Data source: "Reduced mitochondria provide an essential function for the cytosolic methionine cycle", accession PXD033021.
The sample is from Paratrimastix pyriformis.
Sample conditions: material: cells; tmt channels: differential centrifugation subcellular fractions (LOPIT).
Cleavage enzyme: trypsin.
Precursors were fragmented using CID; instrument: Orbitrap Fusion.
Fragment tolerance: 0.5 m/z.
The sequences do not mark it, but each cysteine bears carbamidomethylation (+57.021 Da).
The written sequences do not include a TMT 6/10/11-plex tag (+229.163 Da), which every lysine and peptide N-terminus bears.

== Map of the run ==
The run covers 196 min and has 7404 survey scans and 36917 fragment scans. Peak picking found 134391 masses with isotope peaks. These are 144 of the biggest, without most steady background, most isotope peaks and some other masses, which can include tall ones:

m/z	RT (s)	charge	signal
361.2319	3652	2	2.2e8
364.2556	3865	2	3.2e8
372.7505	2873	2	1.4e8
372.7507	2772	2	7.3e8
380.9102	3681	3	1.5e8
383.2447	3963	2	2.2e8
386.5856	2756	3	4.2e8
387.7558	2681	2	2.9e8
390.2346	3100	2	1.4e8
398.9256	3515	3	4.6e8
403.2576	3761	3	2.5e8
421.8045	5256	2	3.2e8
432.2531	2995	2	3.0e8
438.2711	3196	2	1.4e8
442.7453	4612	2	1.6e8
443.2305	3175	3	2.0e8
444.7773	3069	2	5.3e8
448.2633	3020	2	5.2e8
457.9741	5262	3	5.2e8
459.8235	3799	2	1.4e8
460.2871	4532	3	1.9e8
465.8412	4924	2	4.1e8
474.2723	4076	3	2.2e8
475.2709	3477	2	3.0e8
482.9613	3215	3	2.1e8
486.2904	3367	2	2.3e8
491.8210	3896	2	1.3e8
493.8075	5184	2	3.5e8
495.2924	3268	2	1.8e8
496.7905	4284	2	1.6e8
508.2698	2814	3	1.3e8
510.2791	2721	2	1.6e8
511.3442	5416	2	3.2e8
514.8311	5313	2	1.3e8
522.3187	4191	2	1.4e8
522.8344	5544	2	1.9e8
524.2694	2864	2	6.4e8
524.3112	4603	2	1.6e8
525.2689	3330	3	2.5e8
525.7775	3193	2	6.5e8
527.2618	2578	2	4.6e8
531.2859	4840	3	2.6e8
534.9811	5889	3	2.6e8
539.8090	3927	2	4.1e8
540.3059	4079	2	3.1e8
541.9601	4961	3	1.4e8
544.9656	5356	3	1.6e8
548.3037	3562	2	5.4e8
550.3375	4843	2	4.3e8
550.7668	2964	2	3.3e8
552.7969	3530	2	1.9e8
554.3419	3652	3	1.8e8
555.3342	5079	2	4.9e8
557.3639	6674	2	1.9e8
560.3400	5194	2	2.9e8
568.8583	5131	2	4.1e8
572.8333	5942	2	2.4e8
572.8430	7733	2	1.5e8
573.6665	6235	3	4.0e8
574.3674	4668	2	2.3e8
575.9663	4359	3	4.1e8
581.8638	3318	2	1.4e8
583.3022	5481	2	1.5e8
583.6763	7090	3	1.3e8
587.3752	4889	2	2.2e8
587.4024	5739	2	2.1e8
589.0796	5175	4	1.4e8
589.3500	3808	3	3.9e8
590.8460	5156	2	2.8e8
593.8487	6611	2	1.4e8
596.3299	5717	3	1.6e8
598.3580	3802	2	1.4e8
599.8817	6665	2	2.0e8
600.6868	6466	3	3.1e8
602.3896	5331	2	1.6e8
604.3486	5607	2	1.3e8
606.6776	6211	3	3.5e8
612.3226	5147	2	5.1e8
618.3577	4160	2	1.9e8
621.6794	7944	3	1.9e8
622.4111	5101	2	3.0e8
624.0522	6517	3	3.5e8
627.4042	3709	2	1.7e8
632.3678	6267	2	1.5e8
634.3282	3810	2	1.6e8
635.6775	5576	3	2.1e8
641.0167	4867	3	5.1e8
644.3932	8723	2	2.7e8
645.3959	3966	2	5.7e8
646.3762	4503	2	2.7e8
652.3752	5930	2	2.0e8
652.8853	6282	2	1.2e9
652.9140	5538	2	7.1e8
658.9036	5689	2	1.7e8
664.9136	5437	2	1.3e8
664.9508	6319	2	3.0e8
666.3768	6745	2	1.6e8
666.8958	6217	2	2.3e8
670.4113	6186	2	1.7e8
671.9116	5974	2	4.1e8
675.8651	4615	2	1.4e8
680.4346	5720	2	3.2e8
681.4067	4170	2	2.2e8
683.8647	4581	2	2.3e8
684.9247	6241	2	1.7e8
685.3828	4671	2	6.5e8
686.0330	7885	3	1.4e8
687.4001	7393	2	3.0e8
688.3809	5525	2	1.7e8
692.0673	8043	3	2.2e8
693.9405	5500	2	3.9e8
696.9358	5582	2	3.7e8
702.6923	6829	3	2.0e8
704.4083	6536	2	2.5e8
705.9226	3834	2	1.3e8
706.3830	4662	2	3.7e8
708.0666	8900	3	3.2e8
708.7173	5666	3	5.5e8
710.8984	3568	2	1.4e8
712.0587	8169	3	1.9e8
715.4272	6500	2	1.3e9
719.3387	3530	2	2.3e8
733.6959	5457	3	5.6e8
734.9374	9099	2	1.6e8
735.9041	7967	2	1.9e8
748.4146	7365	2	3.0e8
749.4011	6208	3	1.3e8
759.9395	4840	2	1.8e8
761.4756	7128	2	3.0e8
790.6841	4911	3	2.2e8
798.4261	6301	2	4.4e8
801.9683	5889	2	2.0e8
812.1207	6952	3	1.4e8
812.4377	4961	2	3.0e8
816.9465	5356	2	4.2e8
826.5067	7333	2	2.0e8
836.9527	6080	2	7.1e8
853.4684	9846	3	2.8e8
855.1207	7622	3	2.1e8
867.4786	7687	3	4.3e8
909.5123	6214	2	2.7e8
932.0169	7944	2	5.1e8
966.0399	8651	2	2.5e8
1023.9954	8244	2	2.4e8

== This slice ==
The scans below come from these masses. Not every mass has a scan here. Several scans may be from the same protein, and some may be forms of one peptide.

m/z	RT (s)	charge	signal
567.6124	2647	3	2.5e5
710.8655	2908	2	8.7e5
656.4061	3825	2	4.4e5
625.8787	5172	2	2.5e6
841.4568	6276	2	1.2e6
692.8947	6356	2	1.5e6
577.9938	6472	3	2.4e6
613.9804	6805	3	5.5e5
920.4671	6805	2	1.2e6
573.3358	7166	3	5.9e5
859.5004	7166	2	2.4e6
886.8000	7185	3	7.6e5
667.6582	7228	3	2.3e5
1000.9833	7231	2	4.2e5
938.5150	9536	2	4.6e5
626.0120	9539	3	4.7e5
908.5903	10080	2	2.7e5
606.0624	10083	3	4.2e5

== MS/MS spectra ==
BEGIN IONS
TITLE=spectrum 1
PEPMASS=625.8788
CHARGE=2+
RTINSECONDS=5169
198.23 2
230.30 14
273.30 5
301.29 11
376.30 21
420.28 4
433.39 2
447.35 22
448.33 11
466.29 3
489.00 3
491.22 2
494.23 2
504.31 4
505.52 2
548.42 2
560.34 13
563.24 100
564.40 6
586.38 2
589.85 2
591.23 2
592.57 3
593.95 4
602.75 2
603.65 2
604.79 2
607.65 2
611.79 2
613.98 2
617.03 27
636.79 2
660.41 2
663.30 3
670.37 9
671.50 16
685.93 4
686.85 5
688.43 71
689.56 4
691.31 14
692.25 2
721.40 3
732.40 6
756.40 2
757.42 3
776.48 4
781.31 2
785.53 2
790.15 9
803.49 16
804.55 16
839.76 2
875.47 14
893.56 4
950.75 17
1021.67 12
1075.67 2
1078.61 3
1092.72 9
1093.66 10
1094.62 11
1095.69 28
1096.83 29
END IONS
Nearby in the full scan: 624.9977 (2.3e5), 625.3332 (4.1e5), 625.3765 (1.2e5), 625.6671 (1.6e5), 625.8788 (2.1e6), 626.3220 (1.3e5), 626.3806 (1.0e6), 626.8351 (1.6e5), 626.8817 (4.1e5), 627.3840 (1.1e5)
Peaks accounted for: 376.30 [y1 +K], 447.35 [y2 +A], 560.34 [y3 +L], 688.43 [y4 +Q], 803.49 [y5 +D], 950.75 [y6 +F], 301.29 [b1 +A], 563.24 [b3 +FD], 691.31 [b4 +Q], 804.55 [b5 +L], 875.47 [b6 +A], 671.50 [y4-17], 785.53 [y5-18], 273.30 [a1], 420.28 [a2], 663.30 [a4], 776.48 [a5], 617.03 [precursor-18^2], 564.40 [b3 13C], 689.56 [y4 13C], 692.25 [b4 13C]
Sequence: AFDQLAK, 99%

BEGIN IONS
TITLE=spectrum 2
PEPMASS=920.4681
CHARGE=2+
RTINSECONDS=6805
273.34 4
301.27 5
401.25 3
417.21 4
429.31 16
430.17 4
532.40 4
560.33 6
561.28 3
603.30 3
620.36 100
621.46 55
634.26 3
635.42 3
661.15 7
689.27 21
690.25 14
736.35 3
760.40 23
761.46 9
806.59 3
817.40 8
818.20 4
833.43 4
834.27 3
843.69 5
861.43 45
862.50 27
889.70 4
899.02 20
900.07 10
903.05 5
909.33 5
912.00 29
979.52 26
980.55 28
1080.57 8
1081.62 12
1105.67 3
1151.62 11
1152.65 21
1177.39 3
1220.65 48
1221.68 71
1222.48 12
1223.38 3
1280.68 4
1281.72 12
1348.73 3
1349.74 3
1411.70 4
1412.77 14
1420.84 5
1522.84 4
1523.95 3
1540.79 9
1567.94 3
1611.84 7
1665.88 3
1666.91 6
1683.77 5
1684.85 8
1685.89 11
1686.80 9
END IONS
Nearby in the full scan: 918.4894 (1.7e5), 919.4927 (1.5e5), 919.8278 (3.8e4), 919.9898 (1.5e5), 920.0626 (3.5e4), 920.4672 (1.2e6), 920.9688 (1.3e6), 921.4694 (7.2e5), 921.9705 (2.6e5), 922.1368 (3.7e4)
Peaks accounted for: 620.36 [y6], 979.52 [y9 +PFD], 1080.57 [y10 +T], 1151.62 [y11 +A], 1280.68 [y12 +E], 1411.70 [y13 +M], 301.27 [b1 +A], 429.31 [b2 +Q], 560.33 [b3 +M], 689.27 [b4 +E], 760.40 [b5 +A], 861.43 [b6 +T], 1105.67 [b8 +PF], 1220.65 [b9 +D], 1348.73 [b11 +GA], 1665.88 [b14 +AFV], 603.30 [y6-17], 1522.84 [y14-17], 273.34 [a1], 401.25 [a2], 532.40 [a3], 833.43 [a6], 430.17 [b2 13C], 761.46 [b5 13C], 862.50 [b6 13C], 1349.74 [b11 13C], 1523.95 [y14-17 13C]
Sequence: AQMEATPFDGAAFVR, 99%

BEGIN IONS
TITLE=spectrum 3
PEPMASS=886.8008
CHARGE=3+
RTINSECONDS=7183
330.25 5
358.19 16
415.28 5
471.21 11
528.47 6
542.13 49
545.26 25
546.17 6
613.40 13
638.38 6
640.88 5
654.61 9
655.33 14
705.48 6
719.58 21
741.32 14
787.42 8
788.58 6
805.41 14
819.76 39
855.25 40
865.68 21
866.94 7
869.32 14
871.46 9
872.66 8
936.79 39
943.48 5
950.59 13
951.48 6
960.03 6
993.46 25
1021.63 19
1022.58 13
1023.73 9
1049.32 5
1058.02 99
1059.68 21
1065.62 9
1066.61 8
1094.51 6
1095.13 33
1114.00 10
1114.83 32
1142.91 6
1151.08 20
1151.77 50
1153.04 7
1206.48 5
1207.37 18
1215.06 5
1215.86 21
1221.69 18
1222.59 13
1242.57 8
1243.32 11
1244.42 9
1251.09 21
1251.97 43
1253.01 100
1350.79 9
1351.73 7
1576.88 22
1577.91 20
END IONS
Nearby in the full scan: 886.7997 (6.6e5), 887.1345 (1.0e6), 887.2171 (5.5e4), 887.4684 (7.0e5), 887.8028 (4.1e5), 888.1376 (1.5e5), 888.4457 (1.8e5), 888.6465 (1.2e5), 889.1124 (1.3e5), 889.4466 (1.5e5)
Peaks accounted for: 545.26 [y4], 787.42 [y6 +LE], 950.59 [y7 +Y], 1021.63 [y8 +A], 1221.69 [y10 +AE], 1350.79 [y11 +E], 1576.88 [y13 +PE], 866.94 [y14^2 +R], 1094.51 [y19^2], 1151.08 [y20^2 +L], 358.19 [b1 +Q], 471.21 [b2 +L], 613.40 [b4 +AA], 741.32 [b5 +Q], 869.32 [b6 +Q], 655.33 [b10^2], 719.58 [b11^2 +E], 819.76 [b13^2 +AE], 855.25 [b14^2 +A], 936.79 [b15^2 +Y], 993.46 [b16^2 +L], 1058.02 [b17^2 +E], 1114.00 [b18^2 +L], 1207.37 [b19^2 +W], 1242.57 [b20^2 +A], 415.28 [y3-17], 1065.62 [b8-17], 330.25 [a1], 542.13 [b8^2 or b3], 546.17 [y4 13C], 951.48 [y7 13C], 1022.58 [y8 13C], 1222.59 [y10 13C], 1351.73 [y11 13C], 1577.91 [y13 13C]
Sequence: QLAAQQGRPEEAEAYLELWAR, 99%

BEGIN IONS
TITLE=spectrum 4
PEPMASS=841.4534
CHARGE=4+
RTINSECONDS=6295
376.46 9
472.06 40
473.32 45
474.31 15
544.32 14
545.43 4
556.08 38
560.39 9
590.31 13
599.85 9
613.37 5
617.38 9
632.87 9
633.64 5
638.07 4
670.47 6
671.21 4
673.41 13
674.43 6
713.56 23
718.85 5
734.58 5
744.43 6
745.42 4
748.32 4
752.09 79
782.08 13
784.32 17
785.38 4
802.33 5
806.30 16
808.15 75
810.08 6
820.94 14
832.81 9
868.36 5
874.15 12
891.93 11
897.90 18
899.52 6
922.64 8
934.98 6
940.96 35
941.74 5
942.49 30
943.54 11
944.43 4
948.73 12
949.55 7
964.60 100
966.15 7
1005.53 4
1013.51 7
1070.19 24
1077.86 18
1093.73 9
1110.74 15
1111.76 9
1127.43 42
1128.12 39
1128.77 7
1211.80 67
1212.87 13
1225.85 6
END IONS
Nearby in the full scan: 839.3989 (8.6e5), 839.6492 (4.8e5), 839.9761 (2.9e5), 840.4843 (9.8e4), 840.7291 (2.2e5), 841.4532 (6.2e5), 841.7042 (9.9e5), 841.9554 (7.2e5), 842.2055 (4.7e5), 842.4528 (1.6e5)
Peaks accounted for: 473.32 [y2 +PK], 544.32 [y3 +A], 673.41 [y4 +E], 744.43 [y5 +A], 942.49 [y7 +PT], 472.06 [y7^2], 1013.51 [y8 +A], 556.08 [y9^2 +P], 613.37 [y10^2 +D], 734.58 [y12^2 +LE], 748.32 [b12^2], 806.30 [b13^2 +D], 599.85 [b14^3 +W], 948.73 [b15^2 +V], 632.87 [b15^3], 1127.43 [b18^2 +LED], 752.09 [b18^3], 808.15 [b20^3 +PA], 964.60 [b25^3], 784.32 [y13^2 or b19^3], 1110.74 [y19^2 or y9], 474.31 [y2 13C], 545.43 [y3 13C], 674.43 [y4 13C], 943.54 [y7 13C]
Sequence: LAQHQQHAPLAADWVLEDPAPTAEAPK, 99%

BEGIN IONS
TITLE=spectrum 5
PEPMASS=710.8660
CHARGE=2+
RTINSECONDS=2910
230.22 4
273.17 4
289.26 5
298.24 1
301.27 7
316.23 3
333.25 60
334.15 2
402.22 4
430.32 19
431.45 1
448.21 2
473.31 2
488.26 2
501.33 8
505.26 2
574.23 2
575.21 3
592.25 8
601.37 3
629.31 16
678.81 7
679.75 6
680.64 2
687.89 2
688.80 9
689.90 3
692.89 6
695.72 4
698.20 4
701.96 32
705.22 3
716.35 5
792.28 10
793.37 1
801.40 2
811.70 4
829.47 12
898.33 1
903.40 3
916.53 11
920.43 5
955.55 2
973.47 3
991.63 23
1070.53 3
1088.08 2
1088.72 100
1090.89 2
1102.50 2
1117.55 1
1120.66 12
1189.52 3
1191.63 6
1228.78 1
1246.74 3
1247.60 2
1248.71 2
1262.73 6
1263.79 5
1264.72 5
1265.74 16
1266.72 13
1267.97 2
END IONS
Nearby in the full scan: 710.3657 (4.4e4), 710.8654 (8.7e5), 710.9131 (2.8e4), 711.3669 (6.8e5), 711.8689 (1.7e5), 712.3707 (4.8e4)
Peaks accounted for: 333.25 [y3 +TGR], 448.21 [y4 +D], 505.26 [y5 +G], 592.25 [y6 +S], 792.28 [y8 +SL], 920.43 [y9 +Q], 991.63 [y10 +A], 1120.66 [y11 +E], 301.27 [b1 +A], 430.32 [b2 +E], 501.33 [b3 +A], 629.31 [b4 +Q], 716.35 [b5 +S], 829.47 [b6 +L], 916.53 [b7 +S], 1088.72 [b9 +GD], 1189.52 [b10 +T], 1246.74 [b11 +G], 316.23 [y3-17], 575.21 [y6-17], 903.40 [y9-17], 1070.53 [b9-18], 273.17 [a1], 402.22 [a2], 601.37 [a4], 701.96 [precursor-18^2], 431.45 [b2 13C], 793.37 [y8 13C], 1247.60 [b11 13C]
Sequence: AEAQSLSGDTGR, 99%

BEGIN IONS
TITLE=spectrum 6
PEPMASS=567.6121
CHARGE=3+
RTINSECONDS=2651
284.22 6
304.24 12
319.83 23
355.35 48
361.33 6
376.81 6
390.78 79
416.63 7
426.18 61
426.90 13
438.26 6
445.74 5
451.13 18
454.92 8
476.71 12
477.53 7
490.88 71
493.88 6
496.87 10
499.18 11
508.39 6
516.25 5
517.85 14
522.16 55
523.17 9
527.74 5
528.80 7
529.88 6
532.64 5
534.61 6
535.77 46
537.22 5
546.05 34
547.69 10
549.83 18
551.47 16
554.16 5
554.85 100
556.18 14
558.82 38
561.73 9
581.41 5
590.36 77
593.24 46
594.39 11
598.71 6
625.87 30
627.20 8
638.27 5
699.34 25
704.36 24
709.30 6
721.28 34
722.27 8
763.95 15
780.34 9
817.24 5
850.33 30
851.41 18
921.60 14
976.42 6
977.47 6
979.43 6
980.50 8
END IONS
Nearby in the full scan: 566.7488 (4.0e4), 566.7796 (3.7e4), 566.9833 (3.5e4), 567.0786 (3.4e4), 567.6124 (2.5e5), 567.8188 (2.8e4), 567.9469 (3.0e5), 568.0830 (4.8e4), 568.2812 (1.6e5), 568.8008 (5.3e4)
Peaks accounted for: 304.24 [y2 +ER], 451.13 [y3 +M[Oxidation]], 522.16 [y4 +A], 593.24 [y5 +A], 721.28 [y6 +Q], 850.33 [y7 +E], 496.87 [y9^2 +AA], 438.26 [b2 +AH], 284.22 [b3^2 +E], 638.27 [b4 +A], 319.83 [b4^2], 709.30 [b5 +A], 355.35 [b5^2], 780.34 [b6 +A], 390.78 [b6^2], 980.50 [b8 +AE], 490.88 [b8^2], 554.85 [b9^2 +Q], 590.36 [b10^2 +A], 625.87 [b11^2 +A], 699.34 [b12^2 +M[Oxidation]], 763.95 [b13^2 +E], 426.18 [b7^2 or y7^2], 561.73 [precursor-18^3], 523.17 [y4 13C], 594.39 [y5 13C], 722.27 [y6 13C]
Sequence: AHEAAAAEQAAM[Oxidation]ER, 99%

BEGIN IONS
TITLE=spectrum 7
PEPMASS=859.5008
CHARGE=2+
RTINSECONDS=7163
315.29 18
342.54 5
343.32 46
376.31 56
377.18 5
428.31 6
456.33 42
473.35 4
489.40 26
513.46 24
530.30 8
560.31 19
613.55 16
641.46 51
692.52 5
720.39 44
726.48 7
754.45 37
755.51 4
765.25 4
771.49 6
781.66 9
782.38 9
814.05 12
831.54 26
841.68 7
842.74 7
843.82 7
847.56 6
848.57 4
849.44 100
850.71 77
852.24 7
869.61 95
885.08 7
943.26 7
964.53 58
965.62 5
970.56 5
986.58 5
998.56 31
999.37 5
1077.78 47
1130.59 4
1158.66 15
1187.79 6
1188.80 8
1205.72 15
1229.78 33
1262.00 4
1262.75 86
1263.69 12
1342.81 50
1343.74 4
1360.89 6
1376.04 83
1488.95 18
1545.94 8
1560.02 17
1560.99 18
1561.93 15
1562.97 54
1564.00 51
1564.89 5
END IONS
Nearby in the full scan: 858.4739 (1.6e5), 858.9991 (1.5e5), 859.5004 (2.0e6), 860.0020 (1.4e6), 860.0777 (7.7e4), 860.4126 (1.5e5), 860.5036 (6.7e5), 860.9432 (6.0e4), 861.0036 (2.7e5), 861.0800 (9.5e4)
Peaks accounted for: 376.31 [y1 +K], 489.40 [y2 +L], 560.31 [y3 +A], 720.39 [y4 +C], 849.44 [y5 +E], 964.53 [y6 +D], 1077.78 [y7 +L], 1205.72 [y8 +Q], 1262.75 [y9 +G], 343.32 [b1 +L], 456.33 [b2 +L], 513.46 [b3 +G], 641.46 [b4 +Q], 754.45 [b5 +L], 869.61 [b6 +D], 998.56 [b7 +E], 1158.66 [b8 +C], 1229.78 [b9 +A], 1342.81 [b10 +L], 831.54 [y5-18], 530.30 [y7-18^2], 1187.79 [y8-18], 315.29 [a1], 428.31 [a2], 613.55 [a4], 726.48 [a5], 970.56 [a7], 1130.59 [a8], 850.71 [precursor-18^2], 377.18 [y1 13C], 755.51 [b5 13C], 965.62 [y6 13C], 999.37 [b7 13C], 1263.69 [y9 13C], 1343.74 [b10 13C]
Sequence: LLGQLDECALK, 99%

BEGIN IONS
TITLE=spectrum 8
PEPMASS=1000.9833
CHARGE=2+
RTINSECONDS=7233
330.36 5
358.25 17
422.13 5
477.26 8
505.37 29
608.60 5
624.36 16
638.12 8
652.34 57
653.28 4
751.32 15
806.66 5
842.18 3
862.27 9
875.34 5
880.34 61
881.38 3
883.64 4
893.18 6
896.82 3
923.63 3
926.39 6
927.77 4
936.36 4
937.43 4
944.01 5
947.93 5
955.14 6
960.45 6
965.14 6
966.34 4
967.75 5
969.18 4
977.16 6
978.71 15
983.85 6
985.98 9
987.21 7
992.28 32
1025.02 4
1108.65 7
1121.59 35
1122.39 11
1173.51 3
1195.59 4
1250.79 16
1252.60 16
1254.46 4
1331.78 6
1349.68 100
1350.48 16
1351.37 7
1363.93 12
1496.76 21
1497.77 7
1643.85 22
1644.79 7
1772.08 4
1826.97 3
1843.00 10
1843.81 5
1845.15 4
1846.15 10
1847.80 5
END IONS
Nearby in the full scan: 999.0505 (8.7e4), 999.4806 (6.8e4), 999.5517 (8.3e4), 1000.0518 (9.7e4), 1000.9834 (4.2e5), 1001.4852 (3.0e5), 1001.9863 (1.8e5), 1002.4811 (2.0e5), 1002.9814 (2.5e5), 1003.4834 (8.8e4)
Peaks accounted for: 422.13 [y3 +CSR], 638.12 [y5 +SE], 751.32 [y6 +L], 880.34 [y7 +E], 1108.65 [y9 +ID], 1195.59 [y10 +S], 1252.60 [y11 +G], 1349.68 [y12 +P], 1496.76 [y13 +F], 1643.85 [y14 +F], 358.25 [b1 +Q], 505.37 [b2 +F], 652.34 [b3 +F], 806.66 [b5 +PG], 1121.59 [b8 +SID], 1250.79 [b9 +E], 1363.93 [b10 +L], 1826.97 [b14], 1331.78 [y12-18], 875.34 [b6-18], 330.36 [a1], 477.26 [a2], 624.36 [a3], 992.28 [precursor-18^2], 653.28 [b3 13C], 881.38 [y7 13C], 1122.39 [b8 13C], 1350.48 [y12 13C], 1497.77 [y13 13C], 1644.79 [y14 13C]
Sequence: QFFPGSIDELSECSR, 99%

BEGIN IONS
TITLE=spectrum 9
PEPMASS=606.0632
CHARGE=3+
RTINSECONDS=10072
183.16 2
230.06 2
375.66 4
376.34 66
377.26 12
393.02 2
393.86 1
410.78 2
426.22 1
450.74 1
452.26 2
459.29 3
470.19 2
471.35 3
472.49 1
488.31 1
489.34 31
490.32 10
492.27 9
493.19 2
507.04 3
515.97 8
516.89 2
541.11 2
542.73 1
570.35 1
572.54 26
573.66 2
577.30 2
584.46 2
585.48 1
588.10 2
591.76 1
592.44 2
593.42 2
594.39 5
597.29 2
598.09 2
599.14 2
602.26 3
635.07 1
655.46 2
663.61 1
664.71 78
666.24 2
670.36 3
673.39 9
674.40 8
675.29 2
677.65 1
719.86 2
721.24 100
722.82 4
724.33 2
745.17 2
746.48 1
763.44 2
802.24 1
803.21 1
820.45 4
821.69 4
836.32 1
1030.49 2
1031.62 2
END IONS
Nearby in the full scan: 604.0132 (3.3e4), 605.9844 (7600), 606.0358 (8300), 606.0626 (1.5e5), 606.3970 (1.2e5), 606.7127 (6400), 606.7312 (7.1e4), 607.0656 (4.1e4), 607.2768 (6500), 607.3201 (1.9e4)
Peaks accounted for: 376.34 [y1 +K], 489.34 [y2 +L], 673.39 [y4 +AL], 492.27 [b2 +YV], 763.44 [b5 +LSA], 820.45 [b6 +G], 459.29 [b7^2 +P], 1030.49 [b8 +L], 515.97 [b8^2], 572.54 [b9^2 +L], 664.71 [b11^2 +AL], 721.24 [b12^2 +L], 471.35 [y2-18], 577.30 [a3], 377.26 [y1 13C], 472.49 [y2-18 13C], 490.32 [y2 13C], 493.19 [b2 13C], 1031.62 [b8 13C]
Sequence: YVLSAGPLLALLK, 99%

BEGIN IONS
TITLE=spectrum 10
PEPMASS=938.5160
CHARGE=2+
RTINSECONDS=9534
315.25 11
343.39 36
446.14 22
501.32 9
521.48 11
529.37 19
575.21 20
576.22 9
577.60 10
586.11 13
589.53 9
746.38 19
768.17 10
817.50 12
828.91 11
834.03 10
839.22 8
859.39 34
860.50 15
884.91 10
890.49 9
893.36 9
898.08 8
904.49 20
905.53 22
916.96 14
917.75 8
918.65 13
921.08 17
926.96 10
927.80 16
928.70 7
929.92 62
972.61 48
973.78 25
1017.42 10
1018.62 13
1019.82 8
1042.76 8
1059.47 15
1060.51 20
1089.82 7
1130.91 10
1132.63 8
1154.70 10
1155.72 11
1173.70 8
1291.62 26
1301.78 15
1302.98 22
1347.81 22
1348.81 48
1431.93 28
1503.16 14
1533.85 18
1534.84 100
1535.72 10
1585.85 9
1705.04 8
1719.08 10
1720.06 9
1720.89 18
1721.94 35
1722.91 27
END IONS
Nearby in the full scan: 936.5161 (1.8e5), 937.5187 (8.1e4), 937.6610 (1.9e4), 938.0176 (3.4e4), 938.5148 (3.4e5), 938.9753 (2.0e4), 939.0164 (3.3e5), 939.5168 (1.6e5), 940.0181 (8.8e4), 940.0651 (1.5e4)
Peaks accounted for: 575.21 [y5], 817.50 [y7 +LE], 904.49 [y8 +S], 1347.81 [y12], 1533.85 [y13 +W], 343.39 [b1 +L], 529.37 [b2 +W], 746.38 [b4 +GC], 859.39 [b5 +L], 972.61 [b6 +L], 1059.47 [b7 +S], 1301.78 [b9 +LE], 1154.70 [b8-18], 315.25 [a1], 501.32 [a2], 929.92 [precursor-18^2], 576.22 [y5 13C], 860.50 [b5 13C], 973.78 [b6 13C]
Sequence: LWGCLLSLEEATVR, 99%

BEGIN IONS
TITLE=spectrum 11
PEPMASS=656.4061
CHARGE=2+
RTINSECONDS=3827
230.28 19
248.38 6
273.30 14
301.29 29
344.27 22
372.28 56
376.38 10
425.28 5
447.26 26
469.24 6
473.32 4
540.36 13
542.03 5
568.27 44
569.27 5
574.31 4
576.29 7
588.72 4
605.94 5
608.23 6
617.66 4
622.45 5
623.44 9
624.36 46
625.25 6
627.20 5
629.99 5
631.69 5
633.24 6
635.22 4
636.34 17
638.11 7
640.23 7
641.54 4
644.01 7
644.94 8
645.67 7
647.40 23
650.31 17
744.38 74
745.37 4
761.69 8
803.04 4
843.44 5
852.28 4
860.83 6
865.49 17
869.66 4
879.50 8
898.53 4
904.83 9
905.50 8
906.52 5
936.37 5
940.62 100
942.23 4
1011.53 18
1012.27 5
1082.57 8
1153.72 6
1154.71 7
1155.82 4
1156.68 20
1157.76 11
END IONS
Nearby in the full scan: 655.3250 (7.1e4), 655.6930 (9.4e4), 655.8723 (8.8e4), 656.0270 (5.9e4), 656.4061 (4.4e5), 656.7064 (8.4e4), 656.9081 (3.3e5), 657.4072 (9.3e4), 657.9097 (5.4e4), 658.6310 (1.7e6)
Peaks accounted for: 376.38 [y1 +K], 843.44 [y6], 940.62 [y7 +P], 1011.53 [y8 +A], 301.29 [b1 +A], 372.28 [b2 +A], 469.24 [b3 +P], 879.50 [b7], 273.30 [a1], 344.27 [a2], 647.40 [precursor-18^2]
Sequence: AAPPAELGK, 90%

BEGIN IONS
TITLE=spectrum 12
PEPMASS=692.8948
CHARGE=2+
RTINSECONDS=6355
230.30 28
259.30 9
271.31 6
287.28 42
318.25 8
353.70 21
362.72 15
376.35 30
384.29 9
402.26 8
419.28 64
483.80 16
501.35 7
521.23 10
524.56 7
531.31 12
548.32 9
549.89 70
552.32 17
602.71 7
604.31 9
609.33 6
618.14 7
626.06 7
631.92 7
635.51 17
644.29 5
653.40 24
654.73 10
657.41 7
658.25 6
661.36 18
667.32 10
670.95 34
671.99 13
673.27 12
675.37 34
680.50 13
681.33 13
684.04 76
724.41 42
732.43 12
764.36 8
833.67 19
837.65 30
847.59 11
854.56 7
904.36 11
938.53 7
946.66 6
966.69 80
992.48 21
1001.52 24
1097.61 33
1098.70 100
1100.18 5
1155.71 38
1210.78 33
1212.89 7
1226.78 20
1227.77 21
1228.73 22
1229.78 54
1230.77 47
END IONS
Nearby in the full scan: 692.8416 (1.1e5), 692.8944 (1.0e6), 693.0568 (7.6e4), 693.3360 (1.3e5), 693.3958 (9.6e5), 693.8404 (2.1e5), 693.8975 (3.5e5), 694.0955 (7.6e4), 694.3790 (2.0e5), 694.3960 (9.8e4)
Peaks accounted for: 419.28 [y3 +MLR], 548.32 [y4 +E], 661.36 [y5 +L], 732.43 [y6 +A], 833.67 [y7 +T], 904.36 [y8 +A], 1001.52 [y9 +P], 501.35 [y9^2], 1098.70 [y10 +P], 549.89 [y10^2], 287.28 [b1 +G], 384.29 [b2 +P], 552.32 [b4 +PA], 653.40 [b5 +T], 724.41 [b6 +A], 837.65 [b7 +L], 966.69 [b8 +E], 1097.61 [b9 +M], 1210.78 [b10 +L], 271.31 [y2-17], 402.26 [y3-17], 531.31 [y4-17], 644.29 [y5-17], 635.51 [b5-18], 259.30 [a1], 524.56 [a4], 938.53 [a8], 684.04 [precursor-18^2]
Sequence: GPPATALEMLR, 99%

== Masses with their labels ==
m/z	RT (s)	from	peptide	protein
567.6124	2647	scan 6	AHEAAAAEQAAM[Oxidation]ER	tRNA-splicing endonuclease positive effector (A0ABQ8U5S2)
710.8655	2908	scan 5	AEAQSLSGDTGR	tRNA-splicing endonuclease positive effector (A0ABQ8U5S2)
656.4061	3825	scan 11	AAPPAELGK	tRNA-splicing endonuclease positive effector (A0ABQ8U5S2)
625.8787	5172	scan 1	AFDQLAK	tRNA-splicing endonuclease positive effector (A0ABQ8U5S2)
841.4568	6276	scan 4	LAQHQQHAPLAADWVLEDPAPTAEAPK	tRNA-splicing endonuclease positive effector (A0ABQ8U5S2)
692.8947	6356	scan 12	GPPATALEMLR	tRNA-splicing endonuclease positive effector (A0ABQ8U5S2)
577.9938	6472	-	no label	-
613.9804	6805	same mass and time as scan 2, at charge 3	AQMEATPFDGAAFVR	tRNA-splicing endonuclease positive effector (A0ABQ8U5S2)
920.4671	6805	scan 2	AQMEATPFDGAAFVR	tRNA-splicing endonuclease positive effector (A0ABQ8U5S2)
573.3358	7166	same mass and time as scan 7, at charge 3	LLGQLDECALK	tRNA-splicing endonuclease positive effector (A0ABQ8U5S2)
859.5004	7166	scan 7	LLGQLDECALK	tRNA-splicing endonuclease positive effector (A0ABQ8U5S2)
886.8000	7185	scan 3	QLAAQQGRPEEAEAYLELWAR	tRNA-splicing endonuclease positive effector (A0ABQ8U5S2)
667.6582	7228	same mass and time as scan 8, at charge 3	QFFPGSIDELSECSR	tRNA-splicing endonuclease positive effector (A0ABQ8U5S2)
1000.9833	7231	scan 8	QFFPGSIDELSECSR	tRNA-splicing endonuclease positive effector (A0ABQ8U5S2)
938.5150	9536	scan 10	LWGCLLSLEEATVR	tRNA-splicing endonuclease positive effector (A0ABQ8U5S2)
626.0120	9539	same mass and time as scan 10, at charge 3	LWGCLLSLEEATVR	tRNA-splicing endonuclease positive effector (A0ABQ8U5S2)
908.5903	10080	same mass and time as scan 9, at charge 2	YVLSAGPLLALLK	tRNA-splicing endonuclease positive effector (A0ABQ8U5S2)
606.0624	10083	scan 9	YVLSAGPLLALLK	tRNA-splicing endonuclease positive effector (A0ABQ8U5S2)

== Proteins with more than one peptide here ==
- Scans 1, 2, 3, 4, 5, 6, 7, 8, 9, 10, 11 and 12: 12 peptides of tRNA-splicing endonuclease positive effector (PAPYR_10549, A0ABQ8U5S2). These scans cover residues 935-947, 1129-1142, 1161-1167, 1682-1696, 1886-1900, 1937-1948, 2152-2160, 2570-2583, 2799-2809, 3037-3063, 3073-3093 and 3156-3166 of its 3214 residues.